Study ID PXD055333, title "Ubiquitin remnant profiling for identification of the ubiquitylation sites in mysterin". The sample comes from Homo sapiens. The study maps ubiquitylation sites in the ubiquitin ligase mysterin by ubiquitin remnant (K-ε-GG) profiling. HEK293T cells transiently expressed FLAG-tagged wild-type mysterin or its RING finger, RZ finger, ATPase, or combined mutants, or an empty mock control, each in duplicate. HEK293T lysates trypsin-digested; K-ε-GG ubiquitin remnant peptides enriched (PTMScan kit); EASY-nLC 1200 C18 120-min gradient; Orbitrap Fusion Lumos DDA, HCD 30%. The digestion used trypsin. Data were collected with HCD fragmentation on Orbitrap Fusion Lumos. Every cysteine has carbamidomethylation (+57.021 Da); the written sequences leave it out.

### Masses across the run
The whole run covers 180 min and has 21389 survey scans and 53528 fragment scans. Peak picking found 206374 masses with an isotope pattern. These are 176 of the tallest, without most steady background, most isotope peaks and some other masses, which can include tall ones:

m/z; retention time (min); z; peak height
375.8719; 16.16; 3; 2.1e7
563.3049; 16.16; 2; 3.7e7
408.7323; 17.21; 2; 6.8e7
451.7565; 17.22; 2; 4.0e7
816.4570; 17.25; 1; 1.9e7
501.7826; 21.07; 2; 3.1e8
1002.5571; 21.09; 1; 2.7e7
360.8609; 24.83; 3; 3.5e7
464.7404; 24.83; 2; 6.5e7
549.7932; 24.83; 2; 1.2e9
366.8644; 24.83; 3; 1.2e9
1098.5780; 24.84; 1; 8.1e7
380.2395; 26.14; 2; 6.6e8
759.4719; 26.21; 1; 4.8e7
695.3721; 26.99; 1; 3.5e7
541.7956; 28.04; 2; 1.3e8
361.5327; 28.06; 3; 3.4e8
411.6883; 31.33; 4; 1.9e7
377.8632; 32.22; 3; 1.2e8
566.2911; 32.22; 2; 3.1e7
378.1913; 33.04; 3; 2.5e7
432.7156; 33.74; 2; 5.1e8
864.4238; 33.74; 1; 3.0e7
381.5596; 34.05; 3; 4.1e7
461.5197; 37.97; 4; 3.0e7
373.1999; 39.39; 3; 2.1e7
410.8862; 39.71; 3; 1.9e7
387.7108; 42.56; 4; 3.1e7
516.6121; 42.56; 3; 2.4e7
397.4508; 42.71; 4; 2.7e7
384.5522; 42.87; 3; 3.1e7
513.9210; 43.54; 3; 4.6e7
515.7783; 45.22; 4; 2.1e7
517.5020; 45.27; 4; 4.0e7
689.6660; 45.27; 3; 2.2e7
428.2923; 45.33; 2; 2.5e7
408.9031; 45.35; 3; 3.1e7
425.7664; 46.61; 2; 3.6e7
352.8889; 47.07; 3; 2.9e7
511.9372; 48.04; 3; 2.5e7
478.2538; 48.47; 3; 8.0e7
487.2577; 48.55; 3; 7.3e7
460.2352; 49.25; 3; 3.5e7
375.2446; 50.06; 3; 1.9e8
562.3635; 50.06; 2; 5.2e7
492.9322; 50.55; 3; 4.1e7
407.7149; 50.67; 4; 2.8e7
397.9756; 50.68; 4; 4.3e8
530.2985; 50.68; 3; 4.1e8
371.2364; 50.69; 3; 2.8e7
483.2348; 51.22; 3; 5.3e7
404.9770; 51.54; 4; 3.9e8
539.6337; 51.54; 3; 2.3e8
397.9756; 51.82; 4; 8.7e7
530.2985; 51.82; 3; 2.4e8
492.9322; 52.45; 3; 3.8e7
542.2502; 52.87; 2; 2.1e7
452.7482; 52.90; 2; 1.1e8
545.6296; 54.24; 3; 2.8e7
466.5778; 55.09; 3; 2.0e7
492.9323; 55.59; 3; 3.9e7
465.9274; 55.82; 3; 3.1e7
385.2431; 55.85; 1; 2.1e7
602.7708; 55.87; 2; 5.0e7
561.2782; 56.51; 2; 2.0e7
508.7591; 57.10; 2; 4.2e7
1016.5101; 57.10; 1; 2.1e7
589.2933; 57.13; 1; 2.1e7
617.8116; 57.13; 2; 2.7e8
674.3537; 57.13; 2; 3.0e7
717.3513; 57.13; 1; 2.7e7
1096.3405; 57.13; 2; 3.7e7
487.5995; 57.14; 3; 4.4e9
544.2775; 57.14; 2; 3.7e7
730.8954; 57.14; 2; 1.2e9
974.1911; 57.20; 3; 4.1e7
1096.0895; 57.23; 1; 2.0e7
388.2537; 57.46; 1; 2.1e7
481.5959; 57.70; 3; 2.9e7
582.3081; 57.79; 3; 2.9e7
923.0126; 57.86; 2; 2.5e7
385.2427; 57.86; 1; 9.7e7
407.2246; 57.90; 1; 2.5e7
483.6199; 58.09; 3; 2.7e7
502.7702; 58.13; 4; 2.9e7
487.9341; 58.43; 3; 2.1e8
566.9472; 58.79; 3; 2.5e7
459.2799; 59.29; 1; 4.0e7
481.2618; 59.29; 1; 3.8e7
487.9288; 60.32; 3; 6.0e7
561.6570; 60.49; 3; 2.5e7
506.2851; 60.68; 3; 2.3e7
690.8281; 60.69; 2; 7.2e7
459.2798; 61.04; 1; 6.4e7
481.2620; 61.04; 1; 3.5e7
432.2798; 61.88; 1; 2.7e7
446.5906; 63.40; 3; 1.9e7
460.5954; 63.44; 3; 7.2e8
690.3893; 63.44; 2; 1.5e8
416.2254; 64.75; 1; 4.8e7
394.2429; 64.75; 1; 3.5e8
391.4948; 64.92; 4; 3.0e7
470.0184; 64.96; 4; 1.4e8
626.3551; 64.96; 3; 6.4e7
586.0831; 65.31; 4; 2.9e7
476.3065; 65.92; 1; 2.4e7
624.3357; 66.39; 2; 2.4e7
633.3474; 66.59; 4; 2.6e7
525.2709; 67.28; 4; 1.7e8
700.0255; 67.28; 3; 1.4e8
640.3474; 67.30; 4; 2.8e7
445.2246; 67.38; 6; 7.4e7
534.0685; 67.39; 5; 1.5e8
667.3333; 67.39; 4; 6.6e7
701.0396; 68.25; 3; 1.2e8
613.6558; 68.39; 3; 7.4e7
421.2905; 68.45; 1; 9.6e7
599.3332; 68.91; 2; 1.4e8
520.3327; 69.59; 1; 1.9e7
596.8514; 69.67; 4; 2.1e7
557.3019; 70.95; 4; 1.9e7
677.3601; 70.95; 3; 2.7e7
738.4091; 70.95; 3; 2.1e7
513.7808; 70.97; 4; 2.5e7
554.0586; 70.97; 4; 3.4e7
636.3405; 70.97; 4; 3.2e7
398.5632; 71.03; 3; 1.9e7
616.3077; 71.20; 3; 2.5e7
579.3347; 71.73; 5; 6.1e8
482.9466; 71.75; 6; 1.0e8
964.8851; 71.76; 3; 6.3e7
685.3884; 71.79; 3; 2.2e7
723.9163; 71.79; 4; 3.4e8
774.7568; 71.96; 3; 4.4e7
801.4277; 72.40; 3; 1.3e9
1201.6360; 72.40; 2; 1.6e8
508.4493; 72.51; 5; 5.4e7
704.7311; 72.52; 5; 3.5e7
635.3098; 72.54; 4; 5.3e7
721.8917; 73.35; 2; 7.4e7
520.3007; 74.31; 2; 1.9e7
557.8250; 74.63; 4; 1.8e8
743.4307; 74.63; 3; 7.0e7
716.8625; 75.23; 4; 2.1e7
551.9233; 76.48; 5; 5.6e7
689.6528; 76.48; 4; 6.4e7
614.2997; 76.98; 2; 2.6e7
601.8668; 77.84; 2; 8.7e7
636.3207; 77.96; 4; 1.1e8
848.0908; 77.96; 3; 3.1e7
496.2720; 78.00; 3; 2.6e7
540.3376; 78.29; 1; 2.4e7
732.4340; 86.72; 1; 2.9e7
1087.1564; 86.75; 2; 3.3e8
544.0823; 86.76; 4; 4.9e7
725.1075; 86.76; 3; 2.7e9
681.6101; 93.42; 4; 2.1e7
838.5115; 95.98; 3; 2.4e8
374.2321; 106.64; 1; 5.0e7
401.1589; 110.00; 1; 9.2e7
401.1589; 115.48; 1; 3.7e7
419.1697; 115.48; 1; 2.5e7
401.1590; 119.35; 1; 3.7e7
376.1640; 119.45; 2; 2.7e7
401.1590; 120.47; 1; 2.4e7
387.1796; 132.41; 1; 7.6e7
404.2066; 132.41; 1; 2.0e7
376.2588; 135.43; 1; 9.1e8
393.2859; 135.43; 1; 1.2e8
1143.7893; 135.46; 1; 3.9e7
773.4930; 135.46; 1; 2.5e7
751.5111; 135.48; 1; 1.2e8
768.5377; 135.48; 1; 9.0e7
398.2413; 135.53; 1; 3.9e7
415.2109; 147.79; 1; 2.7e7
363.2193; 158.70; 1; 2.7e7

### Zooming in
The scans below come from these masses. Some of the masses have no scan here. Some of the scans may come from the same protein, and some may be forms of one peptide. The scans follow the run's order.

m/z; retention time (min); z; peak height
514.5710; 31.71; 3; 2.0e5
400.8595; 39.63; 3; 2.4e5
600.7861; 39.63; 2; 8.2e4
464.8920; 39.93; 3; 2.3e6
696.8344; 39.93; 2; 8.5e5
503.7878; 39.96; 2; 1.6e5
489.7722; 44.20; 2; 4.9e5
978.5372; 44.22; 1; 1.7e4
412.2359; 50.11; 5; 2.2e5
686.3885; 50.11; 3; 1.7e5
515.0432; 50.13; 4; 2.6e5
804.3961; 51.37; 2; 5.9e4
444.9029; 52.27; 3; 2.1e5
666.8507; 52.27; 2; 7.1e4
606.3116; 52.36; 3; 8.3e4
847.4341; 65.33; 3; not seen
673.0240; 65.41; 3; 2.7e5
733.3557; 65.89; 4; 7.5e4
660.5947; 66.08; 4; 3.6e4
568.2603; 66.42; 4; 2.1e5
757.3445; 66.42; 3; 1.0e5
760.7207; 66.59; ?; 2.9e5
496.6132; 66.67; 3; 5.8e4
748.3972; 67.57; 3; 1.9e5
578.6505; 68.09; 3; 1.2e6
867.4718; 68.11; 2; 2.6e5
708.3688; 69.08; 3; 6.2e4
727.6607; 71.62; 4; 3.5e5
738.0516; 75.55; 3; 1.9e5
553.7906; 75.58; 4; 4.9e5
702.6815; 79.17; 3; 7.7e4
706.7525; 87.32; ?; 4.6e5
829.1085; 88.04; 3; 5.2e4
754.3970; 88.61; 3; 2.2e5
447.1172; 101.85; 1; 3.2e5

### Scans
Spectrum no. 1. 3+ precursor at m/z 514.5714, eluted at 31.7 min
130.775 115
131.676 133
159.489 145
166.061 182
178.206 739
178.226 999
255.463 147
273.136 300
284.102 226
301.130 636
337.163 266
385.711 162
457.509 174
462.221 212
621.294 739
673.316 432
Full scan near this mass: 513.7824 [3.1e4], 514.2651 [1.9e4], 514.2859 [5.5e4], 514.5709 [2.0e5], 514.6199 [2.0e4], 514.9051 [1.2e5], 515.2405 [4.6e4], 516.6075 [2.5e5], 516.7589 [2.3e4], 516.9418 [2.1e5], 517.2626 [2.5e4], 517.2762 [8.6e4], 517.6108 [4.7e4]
Hits: {"YHPDK[+114.0429]NPNEGEK": "90%"}
Peak annotations:
130.775 115 ?
131.676 133 ?
159.489 145 ?
166.061 182 ?
178.206 739 ?
178.226 999 ?
255.463 147 ?
273.136 300 a2
284.102 226 ?
301.130 636 b2
337.163 266 y6++
385.711 162 ?
457.509 174 ?
462.221 212 y4
621.294 739 y10++
673.316 432 y6

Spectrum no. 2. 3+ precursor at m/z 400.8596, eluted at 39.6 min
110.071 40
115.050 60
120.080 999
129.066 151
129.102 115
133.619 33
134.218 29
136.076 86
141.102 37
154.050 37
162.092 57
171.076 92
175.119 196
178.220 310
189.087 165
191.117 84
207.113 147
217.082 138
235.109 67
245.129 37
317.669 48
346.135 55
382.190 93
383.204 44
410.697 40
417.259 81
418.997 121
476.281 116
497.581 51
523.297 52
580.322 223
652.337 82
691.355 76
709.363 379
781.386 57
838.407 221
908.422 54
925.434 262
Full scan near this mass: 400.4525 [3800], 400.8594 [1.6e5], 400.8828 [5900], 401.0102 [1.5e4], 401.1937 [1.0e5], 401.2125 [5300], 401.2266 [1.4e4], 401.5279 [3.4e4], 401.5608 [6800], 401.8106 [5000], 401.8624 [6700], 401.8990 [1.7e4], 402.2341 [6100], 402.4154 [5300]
Hits: {"GAFSEEYK[+114.0429]R": "99%"}
Peak annotations:
110.071 40 ?
115.050 60 ?
120.080 999 immonium F
129.066 151 b2
129.102 115 ?
133.619 33 ?
134.218 29 ?
136.076 86 immonium Y
141.102 37 ?
154.050 37 ?
162.092 57 ?
171.076 92 ?
175.119 196 y1
178.220 310 ?
189.087 165 internal-SE-CO
191.117 84 ?
207.113 147 internal-FS-CO
217.082 138 internal-SE
235.109 67 internal-FS
245.129 37 ?
317.669 48 ?
346.135 55 ?
382.190 93 ?
383.204 44 ?
410.697 40 y5-H2O++
417.259 81 y2
418.997 121 ?
476.281 116 ?
497.581 51 ?
523.297 52 ?
580.322 223 y3
652.337 82 ?
691.355 76 y4-H2O
709.363 379 y4
781.386 57 ?
838.407 221 y5
908.422 54 y6-NH3
925.434 262 y6

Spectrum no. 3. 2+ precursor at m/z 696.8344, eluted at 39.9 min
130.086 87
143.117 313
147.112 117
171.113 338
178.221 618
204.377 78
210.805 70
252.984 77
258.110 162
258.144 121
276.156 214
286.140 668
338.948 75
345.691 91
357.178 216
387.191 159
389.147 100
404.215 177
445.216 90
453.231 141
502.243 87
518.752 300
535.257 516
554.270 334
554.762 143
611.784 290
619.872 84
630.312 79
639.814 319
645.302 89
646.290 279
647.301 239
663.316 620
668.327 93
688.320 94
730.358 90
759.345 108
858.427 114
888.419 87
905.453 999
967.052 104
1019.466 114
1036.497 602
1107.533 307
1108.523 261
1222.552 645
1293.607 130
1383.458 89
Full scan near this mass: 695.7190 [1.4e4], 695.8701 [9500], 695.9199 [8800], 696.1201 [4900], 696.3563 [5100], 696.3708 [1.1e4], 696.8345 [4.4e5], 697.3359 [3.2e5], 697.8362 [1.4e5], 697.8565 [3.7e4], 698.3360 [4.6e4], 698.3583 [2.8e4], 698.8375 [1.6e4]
Hits: {"VADAMK[+114.0429]QMQEK": "99%"}
Peak annotations:
130.086 87 y1-NH3
143.117 313 a2
147.112 117 y1
171.113 338 b2
178.221 618 ?
204.377 78 ?
210.805 70 ?
252.984 77 ?
258.110 162 internal-QE
258.144 121 a3
276.156 214 y2
286.140 668 b3
338.948 75 ?
345.691 91 ?
357.178 216 b4
387.191 159 y3-NH3
389.147 100 internal-MQE
404.215 177 y3
445.216 90 ?
453.231 141 y6++
502.243 87 internal-MK[+114.0429]Q
518.752 300 y7++
535.257 516 y4
554.270 334 y8++
554.762 143 ?
611.784 290 y9++
619.872 84 ?
630.312 79 ?
639.814 319 ?
645.302 89 y5-H2O
646.290 279 y5-NH3
647.301 239 y10++
663.316 620 y5
668.327 93 ?
688.320 94 precursor-NH3++
730.358 90 b6
759.345 108 ?
858.427 114 ?
888.419 87 y6-NH3
905.453 999 y6
967.052 104 ?
1019.466 114 y7-NH3
1036.497 602 y7
1107.533 307 y8
1108.523 261 ?
1222.552 645 y9
1293.607 130 y10
1383.458 89 ?

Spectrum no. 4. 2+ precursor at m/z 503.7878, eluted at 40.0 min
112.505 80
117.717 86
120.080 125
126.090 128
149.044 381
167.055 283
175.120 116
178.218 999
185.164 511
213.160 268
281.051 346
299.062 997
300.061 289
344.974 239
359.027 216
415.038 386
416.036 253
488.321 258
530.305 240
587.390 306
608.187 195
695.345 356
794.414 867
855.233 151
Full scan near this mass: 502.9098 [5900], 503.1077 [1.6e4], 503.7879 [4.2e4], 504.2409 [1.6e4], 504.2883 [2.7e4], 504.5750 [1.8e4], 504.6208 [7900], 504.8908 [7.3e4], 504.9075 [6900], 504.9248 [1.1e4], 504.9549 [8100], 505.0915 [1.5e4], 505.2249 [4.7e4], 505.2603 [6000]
Hits: {"VIVDK[+114.0429]YR": "60%"}
Peak annotations:
112.505 80 ?
117.717 86 ?
120.080 125 ?
126.090 128 ?
149.044 381 ?
167.055 283 ?
175.120 116 y1
178.218 999 ?
185.164 511 a2
213.160 268 b2
281.051 346 ?
299.062 997 ?
300.061 289 ?
344.974 239 ?
359.027 216 ?
415.038 386 ?
416.036 253 ?
488.321 258 ?
530.305 240 ?
587.390 306 ?
608.187 195 ?
695.345 356 y4
794.414 867 y5
855.233 151 ?

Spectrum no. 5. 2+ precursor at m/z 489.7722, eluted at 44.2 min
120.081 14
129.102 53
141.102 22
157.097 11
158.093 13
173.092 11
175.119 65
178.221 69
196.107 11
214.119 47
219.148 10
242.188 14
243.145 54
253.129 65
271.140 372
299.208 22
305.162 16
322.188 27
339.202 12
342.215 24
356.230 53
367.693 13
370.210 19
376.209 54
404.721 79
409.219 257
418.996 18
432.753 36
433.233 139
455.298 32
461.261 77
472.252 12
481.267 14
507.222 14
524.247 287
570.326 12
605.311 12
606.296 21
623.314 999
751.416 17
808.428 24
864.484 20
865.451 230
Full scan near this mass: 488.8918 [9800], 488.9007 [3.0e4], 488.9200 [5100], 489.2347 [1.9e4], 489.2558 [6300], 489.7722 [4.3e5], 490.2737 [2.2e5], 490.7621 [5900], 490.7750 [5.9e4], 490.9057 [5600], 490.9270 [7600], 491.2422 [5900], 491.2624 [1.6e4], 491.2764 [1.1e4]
Hits: {"LK[+114.0429]VDSFR": "99%"}
Peak annotations:
120.081 14 immonium F
129.102 53 ?
141.102 22 ?
157.097 11 ?
158.093 13 y1-NH3
173.092 11 ?
175.119 65 y1
178.221 69 ?
196.107 11 ?
214.119 47 ?
219.148 10 ?
242.188 14 ?
243.145 54 ?
253.129 65 ?
271.140 372 ?
299.208 22 ?
305.162 16 y2-NH3
322.188 27 y2
339.202 12 b2-NH3
342.215 24 internal-K[+114.0429]V
356.230 53 b2
367.693 13 ?
370.210 19 ?
376.209 54 ?
404.721 79 ?
409.219 257 y3
418.996 18 ?
432.753 36 ?
433.233 139 y6++
455.298 32 b3
461.261 77 ?
472.252 12 ?
481.267 14 ?
507.222 14 y4-NH3
524.247 287 y4
570.326 12 b4
605.311 12 ?
606.296 21 ?
623.314 999 y5
751.416 17 ?
808.428 24 ?
864.484 20 ?
865.451 230 y6

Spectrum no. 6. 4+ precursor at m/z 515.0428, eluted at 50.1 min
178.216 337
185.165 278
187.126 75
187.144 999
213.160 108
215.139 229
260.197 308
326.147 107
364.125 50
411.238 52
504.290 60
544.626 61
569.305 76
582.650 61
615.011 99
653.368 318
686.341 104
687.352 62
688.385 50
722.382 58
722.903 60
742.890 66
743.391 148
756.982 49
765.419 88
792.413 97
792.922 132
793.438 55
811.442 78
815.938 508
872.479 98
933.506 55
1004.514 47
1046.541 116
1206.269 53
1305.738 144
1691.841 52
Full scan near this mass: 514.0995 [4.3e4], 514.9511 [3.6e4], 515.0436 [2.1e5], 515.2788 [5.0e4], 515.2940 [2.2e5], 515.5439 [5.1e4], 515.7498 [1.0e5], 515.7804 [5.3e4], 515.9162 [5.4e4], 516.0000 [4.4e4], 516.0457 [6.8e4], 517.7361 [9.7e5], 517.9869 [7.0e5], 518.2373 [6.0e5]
Hits: {"TIVITSHPGQIVK[+114.0429]HGDIK": "90%"}
Peak annotations:
178.216 337 ?
185.165 278 internal-IV-CO
187.126 75 ?
187.144 999 a2
213.160 108 internal-IV
215.139 229 b2
260.197 308 y2
326.147 107 internal-TSH
364.125 50 ?
411.238 52 ?
504.290 60 ?
544.626 61 ?
569.305 76 y5
582.650 61 ?
615.011 99 y16+++
653.368 318 y11++
686.341 104 ?
687.352 62 ?
688.385 50 ?
722.382 58 ?
722.903 60 ?
742.890 66 ?
743.391 148 ?
756.982 49 ?
765.419 88 y13++
792.413 97 ?
792.922 132 ?
793.438 55 y6-H2O
811.442 78 y6
815.938 508 y14++
872.479 98 y15++
933.506 55 ?
1004.514 47 ?
1046.541 116 ?
1206.269 53 ?
1305.738 144 y11
1691.841 52 ?

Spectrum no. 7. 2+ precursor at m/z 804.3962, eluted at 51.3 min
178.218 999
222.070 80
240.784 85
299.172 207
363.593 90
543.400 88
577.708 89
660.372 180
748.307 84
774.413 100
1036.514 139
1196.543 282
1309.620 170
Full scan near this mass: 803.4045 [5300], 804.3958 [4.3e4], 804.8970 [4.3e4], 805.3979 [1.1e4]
Hits: {"VAQLCDFNPK[+114.0429]SSK": "85%", "VAQLCDFNPKSSK[+114.0429]": "5%"}
The site of the modification is ambiguous.
Peak annotations, taking the likeliest candidate:
178.218 999 ?
222.070 80 ?
240.784 85 ?
299.172 207 b3
363.593 90 ?
543.400 88 ?
577.708 89 ?
660.372 180 y5
748.307 84 ?
774.413 100 y6
1036.514 139 y8
1196.543 282 y9
1309.620 170 y10

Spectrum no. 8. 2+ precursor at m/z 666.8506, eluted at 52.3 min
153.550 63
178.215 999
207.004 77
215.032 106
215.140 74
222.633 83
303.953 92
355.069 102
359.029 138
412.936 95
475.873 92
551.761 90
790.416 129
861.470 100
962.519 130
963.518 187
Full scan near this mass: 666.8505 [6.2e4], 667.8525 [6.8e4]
Hits: {"ELQTAMEK[+114.0429]LR": "90%"}
Peak annotations:
153.550 63 ?
178.215 999 ?
207.004 77 ?
215.032 106 ?
215.140 74 a2
222.633 83 ?
303.953 92 ?
355.069 102 ?
359.029 138 ?
412.936 95 ?
475.873 92 ?
551.761 90 ?
790.416 129 y5
861.470 100 y6
962.519 130 y7
963.518 187 ?

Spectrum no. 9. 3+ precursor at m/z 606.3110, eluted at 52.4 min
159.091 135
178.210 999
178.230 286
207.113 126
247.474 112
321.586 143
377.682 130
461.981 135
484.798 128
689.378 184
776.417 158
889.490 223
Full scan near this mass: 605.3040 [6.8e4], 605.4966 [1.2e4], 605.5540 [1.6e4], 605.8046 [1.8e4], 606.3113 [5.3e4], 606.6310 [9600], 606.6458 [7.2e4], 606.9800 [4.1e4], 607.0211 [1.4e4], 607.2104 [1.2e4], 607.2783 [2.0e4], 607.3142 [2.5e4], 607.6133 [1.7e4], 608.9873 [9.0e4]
Hits: {"EK[+114.0429]NQWQLSADDLKK": "60%"}
Peak annotations:
159.091 135 immonium W
178.210 999 ?
178.230 286 ?
207.113 126 ?
247.474 112 ?
321.586 143 ?
377.682 130 ?
461.981 135 ?
484.798 128 ?
689.378 184 y6
776.417 158 y7
889.490 223 y8

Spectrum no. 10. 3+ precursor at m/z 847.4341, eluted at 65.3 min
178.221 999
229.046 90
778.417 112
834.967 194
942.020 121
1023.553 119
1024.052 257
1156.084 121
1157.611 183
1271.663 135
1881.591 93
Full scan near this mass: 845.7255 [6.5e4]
Hits: {"ETTYYDVLGVKPNATQEELK[+114.0429]K": "45%", "ETTYYDVLGVK[+114.0429]PNATQEELKK": "35%", "ETTYYDVLGVKPNATQEELKK[+114.0429]": "10%"}
The site of the modification is ambiguous.
Peak annotations, taking the likeliest candidate:
178.221 999 ?
229.046 90 ?
778.417 112 y13++
834.967 194 y14++
942.020 121 y16++
1023.553 119 y17++
1024.052 257 y17++ iso1
1156.084 121 ?
1157.611 183 ?
1271.663 135 y10
1881.591 93 ?

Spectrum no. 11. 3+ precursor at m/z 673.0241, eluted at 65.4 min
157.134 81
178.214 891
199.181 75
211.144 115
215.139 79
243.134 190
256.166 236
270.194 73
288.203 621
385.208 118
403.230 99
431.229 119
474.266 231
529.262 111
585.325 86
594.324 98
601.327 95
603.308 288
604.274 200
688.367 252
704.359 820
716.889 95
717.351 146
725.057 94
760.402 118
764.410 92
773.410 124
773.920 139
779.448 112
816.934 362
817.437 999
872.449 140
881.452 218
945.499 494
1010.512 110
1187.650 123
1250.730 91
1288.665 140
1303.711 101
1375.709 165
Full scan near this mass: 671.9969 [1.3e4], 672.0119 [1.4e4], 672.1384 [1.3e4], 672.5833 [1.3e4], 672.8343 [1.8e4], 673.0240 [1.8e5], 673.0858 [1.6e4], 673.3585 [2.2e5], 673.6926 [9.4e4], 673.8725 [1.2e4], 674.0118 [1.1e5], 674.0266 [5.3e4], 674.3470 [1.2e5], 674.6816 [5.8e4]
Hits: {"AALESGISTK[+114.0429]QLTEADLR": "99%"}
Peak annotations:
157.134 81 ?
178.214 891 ?
199.181 75 ?
211.144 115 ?
215.139 79 internal-LT
243.134 190 internal-LE
256.166 236 b3
270.194 73 y2-H2O
288.203 621 y2
385.208 118 b4
403.230 99 y3
431.229 119 ?
474.266 231 y4
529.262 111 b6
585.325 86 y9-H2O++
594.324 98 y9++
601.327 95 ?
603.308 288 y5
604.274 200 ?
688.367 252 y11++
704.359 820 y6
716.889 95 ?
717.351 146 ?
725.057 94 ?
760.402 118 ?
764.410 92 y13-H2O++
773.410 124 y13++
773.920 139 ?
779.448 112 ?
816.934 362 y14++
817.437 999 y7
872.449 140 y15-H2O++
881.452 218 y15++
945.499 494 y8
1010.512 110 ?
1187.650 123 y9
1250.730 91 ?
1288.665 140 ?
1303.711 101 ?
1375.709 165 y11

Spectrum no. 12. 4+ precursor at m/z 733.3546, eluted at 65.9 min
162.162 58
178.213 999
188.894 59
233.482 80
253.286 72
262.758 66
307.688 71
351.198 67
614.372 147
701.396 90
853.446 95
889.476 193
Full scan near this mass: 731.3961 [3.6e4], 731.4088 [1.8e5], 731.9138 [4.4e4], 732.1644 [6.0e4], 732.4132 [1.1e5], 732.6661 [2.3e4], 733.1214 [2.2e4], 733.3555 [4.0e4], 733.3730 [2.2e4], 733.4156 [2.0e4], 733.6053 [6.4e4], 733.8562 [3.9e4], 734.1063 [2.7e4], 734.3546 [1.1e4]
Hits: {"ELDGVEEK[+114.0429]HFSQAPCSLSTSPLQTR": "60%"}
Peak annotations:
162.162 58 ?
178.213 999 ?
188.894 59 ?
233.482 80 ?
253.286 72 ?
262.758 66 ?
307.688 71 y5++
351.198 67 y6++
614.372 147 y5
701.396 90 y6
853.446 95 ?
889.476 193 y8

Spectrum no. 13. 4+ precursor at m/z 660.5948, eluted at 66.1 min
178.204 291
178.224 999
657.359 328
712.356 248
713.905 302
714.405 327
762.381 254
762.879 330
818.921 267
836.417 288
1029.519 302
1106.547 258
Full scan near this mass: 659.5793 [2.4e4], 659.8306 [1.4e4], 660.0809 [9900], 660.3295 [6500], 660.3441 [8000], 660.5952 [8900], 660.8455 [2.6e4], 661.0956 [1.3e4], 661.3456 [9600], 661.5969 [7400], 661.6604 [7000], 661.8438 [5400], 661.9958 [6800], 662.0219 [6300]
Hits: {"VK[+114.0429]ETTYYDVLGVKPNATQEELK": "60%"}
Peak annotations:
178.204 291 ?
178.224 999 ?
657.359 328 y12++
712.356 248 ?
713.905 302 y13++
714.405 327 y13++ iso1
762.381 254 ?
762.879 330 ?
818.921 267 ?
836.417 288 b6
1029.519 302 y9
1106.547 258 ?

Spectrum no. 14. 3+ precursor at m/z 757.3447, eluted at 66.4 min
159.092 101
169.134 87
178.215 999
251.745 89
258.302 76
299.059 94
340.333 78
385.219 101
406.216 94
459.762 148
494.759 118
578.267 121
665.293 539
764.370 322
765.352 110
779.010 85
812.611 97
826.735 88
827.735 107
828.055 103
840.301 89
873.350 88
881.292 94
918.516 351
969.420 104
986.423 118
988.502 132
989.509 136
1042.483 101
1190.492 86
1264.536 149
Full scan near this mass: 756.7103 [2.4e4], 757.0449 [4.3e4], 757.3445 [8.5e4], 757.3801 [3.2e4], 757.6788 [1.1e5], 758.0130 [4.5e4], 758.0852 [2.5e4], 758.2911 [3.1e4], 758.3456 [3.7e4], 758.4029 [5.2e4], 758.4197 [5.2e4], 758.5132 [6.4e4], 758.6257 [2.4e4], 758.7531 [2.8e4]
Hits: {"WAEYHADIYDK[+114.0429]VSGDMQK": "90%"}
Peak annotations:
159.092 101 immonium W
169.134 87 ?
178.215 999 ?
251.745 89 ?
258.302 76 ?
299.059 94 ?
340.333 78 ?
385.219 101 ?
406.216 94 y3
459.762 148 ?
494.759 118 y8-H2O++
578.267 121 y5
665.293 539 y6
764.370 322 y7
765.352 110 ?
779.010 85 ?
812.611 97 ?
826.735 88 ?
827.735 107 ?
828.055 103 ?
840.301 89 ?
873.350 88 b7
881.292 94 ?
918.516 351 ?
969.420 104 ?
986.423 118 b8
988.502 132 y8-H2O
989.509 136 y8-H2O iso1
1042.483 101 y17++
1190.492 86 ?
1264.536 149 b10

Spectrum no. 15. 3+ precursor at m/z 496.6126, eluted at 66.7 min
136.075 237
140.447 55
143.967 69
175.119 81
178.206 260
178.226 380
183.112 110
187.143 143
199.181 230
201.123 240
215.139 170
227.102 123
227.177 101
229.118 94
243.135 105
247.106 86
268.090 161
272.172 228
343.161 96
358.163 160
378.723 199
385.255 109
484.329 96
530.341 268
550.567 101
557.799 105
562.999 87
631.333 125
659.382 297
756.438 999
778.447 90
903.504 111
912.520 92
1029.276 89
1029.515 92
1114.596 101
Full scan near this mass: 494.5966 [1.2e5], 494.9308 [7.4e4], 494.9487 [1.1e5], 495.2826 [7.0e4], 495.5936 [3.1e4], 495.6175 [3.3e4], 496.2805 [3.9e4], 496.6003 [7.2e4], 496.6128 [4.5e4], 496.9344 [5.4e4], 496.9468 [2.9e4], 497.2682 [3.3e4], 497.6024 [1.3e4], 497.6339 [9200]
Hits: {"LLFSDGEK[+114.0429]VIPR": "99%"}
Peak annotations:
136.075 237 ?
140.447 55 ?
143.967 69 ?
175.119 81 y1
178.206 260 ?
178.226 380 ?
183.112 110 ?
187.143 143 ?
199.181 230 a2
201.123 240 ?
215.139 170 ?
227.102 123 ?
227.177 101 b2
229.118 94 ?
243.135 105 ?
247.106 86 ?
268.090 161 ?
272.172 228 y2
343.161 96 ?
358.163 160 ?
378.723 199 ?
385.255 109 y3
484.329 96 y4
530.341 268 ?
550.567 101 ?
557.799 105 y9++
562.999 87 ?
631.333 125 y10++
659.382 297 ?
756.438 999 ?
778.447 90 ?
903.504 111 ?
912.520 92 y7
1029.276 89 ?
1029.515 92 ?
1114.596 101 y9

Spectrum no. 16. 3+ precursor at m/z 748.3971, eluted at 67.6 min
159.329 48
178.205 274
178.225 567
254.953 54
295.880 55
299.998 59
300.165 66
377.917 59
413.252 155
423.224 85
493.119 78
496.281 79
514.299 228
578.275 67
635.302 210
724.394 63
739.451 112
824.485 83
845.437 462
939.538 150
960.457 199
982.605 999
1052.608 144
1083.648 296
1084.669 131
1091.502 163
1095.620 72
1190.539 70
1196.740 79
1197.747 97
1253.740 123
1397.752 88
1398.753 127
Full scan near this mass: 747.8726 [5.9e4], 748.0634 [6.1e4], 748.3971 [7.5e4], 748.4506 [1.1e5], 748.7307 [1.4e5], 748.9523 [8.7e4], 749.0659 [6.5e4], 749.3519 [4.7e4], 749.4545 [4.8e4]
Hits: {"KISPK[+114.0429]GVDIVMDPLGGSDTAK with an M+1 precursor": "55%", "K[+114.0429]ISPKGVDIVMDPLGGSDTAK with an M+1 precursor": "35%"}
The site of the modification is ambiguous.
Peak annotations, taking the likeliest candidate:
159.329 48 ?
178.205 274 ?
178.225 567 ?
254.953 54 ?
295.880 55 ?
299.998 59 ?
300.165 66 ?
377.917 59 ?
413.252 155 ?
423.224 85 y9++
493.119 78 ?
496.281 79 ?
514.299 228 ?
578.275 67 y6
635.302 210 y7
724.394 63 internal-PK[+114.0429]GVDI
739.451 112 ?
824.485 83 b7
845.437 462 y9
939.538 150 b8
960.457 199 y10
982.605 999 ?
1052.608 144 b9
1083.648 296 ?
1084.669 131 ?
1091.502 163 y11
1095.620 72 ?
1190.539 70 ?
1196.740 79 ?
1197.747 97 ?
1253.740 123 ?
1397.752 88 b12
1398.753 127 b12 iso1

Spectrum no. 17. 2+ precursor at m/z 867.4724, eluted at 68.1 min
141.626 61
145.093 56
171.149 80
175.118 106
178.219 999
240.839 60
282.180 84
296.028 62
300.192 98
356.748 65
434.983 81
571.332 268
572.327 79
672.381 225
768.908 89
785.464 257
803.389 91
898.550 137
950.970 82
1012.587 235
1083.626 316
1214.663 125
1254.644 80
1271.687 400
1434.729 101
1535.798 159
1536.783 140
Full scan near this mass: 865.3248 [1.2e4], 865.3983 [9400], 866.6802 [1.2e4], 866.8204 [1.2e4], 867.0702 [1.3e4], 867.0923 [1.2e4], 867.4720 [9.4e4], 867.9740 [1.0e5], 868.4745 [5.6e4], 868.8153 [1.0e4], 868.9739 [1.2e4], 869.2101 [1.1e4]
Hits: {"VVTYGMANLLTGPK[+114.0429]R": "99%"}
Peak annotations:
141.626 61 ?
145.093 56 ?
171.149 80 a2
175.118 106 y1
178.219 999 ?
240.839 60 ?
282.180 84 b3-H2O
296.028 62 ?
300.192 98 b3
356.748 65 ?
434.983 81 ?
571.332 268 y4
572.327 79 ?
672.381 225 y5
768.908 89 ?
785.464 257 y6
803.389 91 ?
898.550 137 y7
950.970 82 ?
1012.587 235 y8
1083.626 316 y9
1214.663 125 y10
1254.644 80 y11-NH3
1271.687 400 y11
1434.729 101 ?
1535.798 159 y13
1536.783 140 ?

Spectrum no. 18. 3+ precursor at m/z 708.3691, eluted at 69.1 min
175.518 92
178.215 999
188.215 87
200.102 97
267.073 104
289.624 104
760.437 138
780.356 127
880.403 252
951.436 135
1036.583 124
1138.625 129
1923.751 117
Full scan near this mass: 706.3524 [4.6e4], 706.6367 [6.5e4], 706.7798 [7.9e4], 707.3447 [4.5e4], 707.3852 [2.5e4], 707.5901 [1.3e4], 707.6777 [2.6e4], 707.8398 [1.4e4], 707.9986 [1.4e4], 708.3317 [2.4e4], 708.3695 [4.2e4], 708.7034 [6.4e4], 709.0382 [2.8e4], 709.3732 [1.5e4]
Hits: {"AQQMTGAAVQTYLLEK[+114.0429]TR": "60%"}
Peak annotations:
175.518 92 ?
178.215 999 ?
188.215 87 ?
200.102 97 b2
267.073 104 ?
289.624 104 ?
760.437 138 y5
780.356 127 ?
880.403 252 ?
951.436 135 ?
1036.583 124 y7
1138.625 129 ?
1923.751 117 ?

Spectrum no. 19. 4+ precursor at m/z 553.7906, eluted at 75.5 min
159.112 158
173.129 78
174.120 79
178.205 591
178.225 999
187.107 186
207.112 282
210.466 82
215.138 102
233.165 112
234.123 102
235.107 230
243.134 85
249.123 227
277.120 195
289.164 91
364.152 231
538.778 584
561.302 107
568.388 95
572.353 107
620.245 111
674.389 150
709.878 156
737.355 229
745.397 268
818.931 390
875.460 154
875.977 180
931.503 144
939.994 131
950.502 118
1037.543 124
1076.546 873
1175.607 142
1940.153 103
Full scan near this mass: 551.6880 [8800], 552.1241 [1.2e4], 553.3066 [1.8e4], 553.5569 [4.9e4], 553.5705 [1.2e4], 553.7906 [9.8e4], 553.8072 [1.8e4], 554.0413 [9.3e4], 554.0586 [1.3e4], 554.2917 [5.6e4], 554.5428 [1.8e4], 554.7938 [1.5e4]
Hits: {"VSFELFADKVPK[+114.0429]TAENFR": "99%"}
Peak annotations:
159.112 158 a2
173.129 78 ?
174.120 79 ?
178.205 591 ?
178.225 999 ?
187.107 186 b2
207.112 282 internal-SF-CO
210.466 82 ?
215.138 102 internal-EL-CO
233.165 112 ?
234.123 102 ?
235.107 230 internal-SF
243.134 85 internal-EL
249.123 227 internal-FE-CO
277.120 195 internal-FE
289.164 91 ?
364.152 231 internal-SFE
538.778 584 y8++
561.302 107 ?
568.388 95 ?
572.353 107 ?
620.245 111 ?
674.389 150 ?
709.878 156 y11++
737.355 229 y6
745.397 268 y12++
818.931 390 y13++
875.460 154 y14++
875.977 180 ?
931.503 144 ?
939.994 131 y15++
950.502 118 ?
1037.543 124 b9
1076.546 873 y8
1175.607 142 y9
1940.153 103 ?

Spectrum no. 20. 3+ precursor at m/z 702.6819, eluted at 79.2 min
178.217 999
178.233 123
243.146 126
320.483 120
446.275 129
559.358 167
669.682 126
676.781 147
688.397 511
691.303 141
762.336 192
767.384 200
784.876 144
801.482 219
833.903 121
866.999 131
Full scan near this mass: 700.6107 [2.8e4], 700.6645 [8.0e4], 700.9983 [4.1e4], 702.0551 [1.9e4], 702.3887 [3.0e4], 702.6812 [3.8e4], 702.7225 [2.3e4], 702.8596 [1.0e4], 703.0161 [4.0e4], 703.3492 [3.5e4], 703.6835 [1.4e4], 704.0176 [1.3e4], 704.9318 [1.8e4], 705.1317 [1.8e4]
Hits: {"AMK[+114.0429]GAGTDEGCLIEILASR": "90%"}
Peak annotations:
178.217 999 ?
178.233 123 ?
243.146 126 ?
320.483 120 ?
446.275 129 y4
559.358 167 y5
669.682 126 ?
676.781 147 ?
688.397 511 y6
691.303 141 ?
762.336 192 ?
767.384 200 y14++
784.876 144 ?
801.482 219 y7
833.903 121 ?
866.999 131 ?

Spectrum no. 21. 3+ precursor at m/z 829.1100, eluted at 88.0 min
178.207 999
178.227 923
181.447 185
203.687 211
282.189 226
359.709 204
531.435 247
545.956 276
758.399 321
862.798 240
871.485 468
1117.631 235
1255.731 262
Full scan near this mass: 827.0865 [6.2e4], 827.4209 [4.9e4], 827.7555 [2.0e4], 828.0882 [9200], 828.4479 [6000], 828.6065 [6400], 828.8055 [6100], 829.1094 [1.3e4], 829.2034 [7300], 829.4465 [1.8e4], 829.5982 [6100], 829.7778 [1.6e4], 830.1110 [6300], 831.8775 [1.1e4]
Hits: {"LYGK[+114.0429]SPLFGQYFVLENPGTIK": "60%"}
Peak annotations:
178.207 999 ?
178.227 923 ?
181.447 185 ?
203.687 211 ?
282.189 226 ?
359.709 204 ?
531.435 247 ?
545.956 276 ?
758.399 321 y7
862.798 240 ?
871.485 468 y8
1117.631 235 y10
1255.731 262 ?

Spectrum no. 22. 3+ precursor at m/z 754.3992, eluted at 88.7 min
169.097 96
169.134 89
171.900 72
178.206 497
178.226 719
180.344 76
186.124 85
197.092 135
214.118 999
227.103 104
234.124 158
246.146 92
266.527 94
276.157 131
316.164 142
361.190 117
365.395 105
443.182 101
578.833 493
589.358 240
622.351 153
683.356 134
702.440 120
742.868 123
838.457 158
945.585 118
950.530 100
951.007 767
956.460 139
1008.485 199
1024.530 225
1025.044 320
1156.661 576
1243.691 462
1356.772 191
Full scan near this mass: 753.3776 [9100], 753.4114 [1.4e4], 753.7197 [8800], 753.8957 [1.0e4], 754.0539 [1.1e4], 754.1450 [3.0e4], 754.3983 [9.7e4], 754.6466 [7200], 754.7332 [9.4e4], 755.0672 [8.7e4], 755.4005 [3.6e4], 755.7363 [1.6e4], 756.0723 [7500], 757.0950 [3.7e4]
Hits: {"VNFPENGFLSPDK[+114.0429]LSLLEK": "90%"}
Peak annotations:
169.097 96 ?
169.134 89 ?
171.900 72 ?
178.206 497 ?
178.226 719 ?
180.344 76 ?
186.124 85 a2
197.092 135 b2-NH3
214.118 999 b2
227.103 104 internal-PE
234.124 158 ?
246.146 92 ?
266.527 94 ?
276.157 131 y2
316.164 142 ?
361.190 117 b3
365.395 105 ?
443.182 101 ?
578.833 493 y9++
589.358 240 y5
622.351 153 y10++
683.356 134 ?
702.440 120 y6
742.868 123 ?
838.457 158 ?
945.585 118 ?
950.530 100 ?
951.007 767 y16++
956.460 139 ?
1008.485 199 ?
1024.530 225 y17++
1025.044 320 ?
1156.661 576 y9
1243.691 462 y10
1356.772 191 y11

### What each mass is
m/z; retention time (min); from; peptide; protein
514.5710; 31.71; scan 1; YHPDK[+114.0429]NPNEGEK; DNAJA1
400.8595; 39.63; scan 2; GAFSEEYK[+114.0429]R; CNP
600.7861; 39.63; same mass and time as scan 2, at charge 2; GAFSEEYK[+114.0429]R; CNP
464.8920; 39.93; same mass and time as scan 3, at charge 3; VADAMK[+114.0429]QMQEK; VAT1
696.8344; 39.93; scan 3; VADAMK[+114.0429]QMQEK; VAT1
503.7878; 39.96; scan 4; VIVDK[+114.0429]YR (uncertain); CNP, if the peptide is right
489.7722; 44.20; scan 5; LK[+114.0429]VDSFR; PSME3
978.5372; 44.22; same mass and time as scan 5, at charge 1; LK[+114.0429]VDSFR; PSME3
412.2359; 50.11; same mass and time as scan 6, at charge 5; TIVITSHPGQIVK[+114.0429]HGDIK; DNAJA1
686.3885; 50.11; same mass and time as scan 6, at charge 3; TIVITSHPGQIVK[+114.0429]HGDIK; DNAJA1
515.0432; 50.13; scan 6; TIVITSHPGQIVK[+114.0429]HGDIK; DNAJA1
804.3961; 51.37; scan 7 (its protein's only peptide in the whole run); VAQLCDFNPK[+114.0429]SSK (site uncertain); CLTB (rests on one peptide)
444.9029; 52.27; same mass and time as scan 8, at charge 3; ELQTAMEK[+114.0429]LR; MPP2
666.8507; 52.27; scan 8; ELQTAMEK[+114.0429]LR; MPP2
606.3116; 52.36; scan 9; EK[+114.0429]NQWQLSADDLKK (uncertain); CNP, if the peptide is right
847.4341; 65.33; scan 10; ETTYYDVLGVKPNATQEELK[+114.0429]K (site uncertain); DNAJA1
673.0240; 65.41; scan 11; AALESGISTK[+114.0429]QLTEADLR; MPP2
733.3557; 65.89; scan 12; ELDGVEEK[+114.0429]HFSQAPCSLSTSPLQTR (uncertain); MYO19, if the peptide is right
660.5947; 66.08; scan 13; VK[+114.0429]ETTYYDVLGVKPNATQEELK (uncertain); DNAJA1, if the peptide is right
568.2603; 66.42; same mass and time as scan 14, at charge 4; WAEYHADIYDK[+114.0429]VSGDMQK; PHPT1
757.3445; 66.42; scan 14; WAEYHADIYDK[+114.0429]VSGDMQK; PHPT1
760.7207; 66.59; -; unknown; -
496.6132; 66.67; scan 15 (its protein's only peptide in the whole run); LLFSDGEK[+114.0429]VIPR; DNTTIP1 (rests on one peptide)
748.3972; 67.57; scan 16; KISPK[+114.0429]GVDIVMDPLGGSDTAK with an M+1 precursor (site uncertain); VAT1
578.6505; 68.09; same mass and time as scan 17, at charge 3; VVTYGMANLLTGPK[+114.0429]R; VAT1
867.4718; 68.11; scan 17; VVTYGMANLLTGPK[+114.0429]R; VAT1
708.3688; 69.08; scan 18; AQQMTGAAVQTYLLEK[+114.0429]TR (uncertain); MYO19, if the peptide is right
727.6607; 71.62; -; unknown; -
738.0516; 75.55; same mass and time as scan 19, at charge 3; VSFELFADKVPK[+114.0429]TAENFR; PPIA
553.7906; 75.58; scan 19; VSFELFADKVPK[+114.0429]TAENFR; PPIA
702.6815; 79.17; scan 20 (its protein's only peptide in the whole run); AMK[+114.0429]GAGTDEGCLIEILASR; ANXA4 (rests on one peptide)
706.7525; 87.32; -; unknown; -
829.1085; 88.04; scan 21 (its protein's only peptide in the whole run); LYGK[+114.0429]SPLFGQYFVLENPGTIK (uncertain); MTARC1, if the peptide is right (rests on one peptide)
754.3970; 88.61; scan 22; VNFPENGFLSPDK[+114.0429]LSLLEK; DNAJA1
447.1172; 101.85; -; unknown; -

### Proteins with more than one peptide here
- Scans 1, 6, 10 and 22: 4 peptides of DnaJ homolog subfamily A member 1 (DNAJA1, P31689). These scans cover residues 4-24, 33-44, 284-301 and 326-344 of its 397 residues. Scan 13 may belong here too.
- Scans 3, 16 and 17: 3 peptides of Synaptic vesicle membrane protein VAT-1 homolog (VAT1, Q99536). These scans cover residues 251-271, 282-296 and 367-377 of its 393 residues.
- Scans 8 and 11: 2 peptides of MAGUK p55 subfamily member 2 (MPP2, Q14168). These scans cover residues 506-523 and 555-564 of its 576 residues.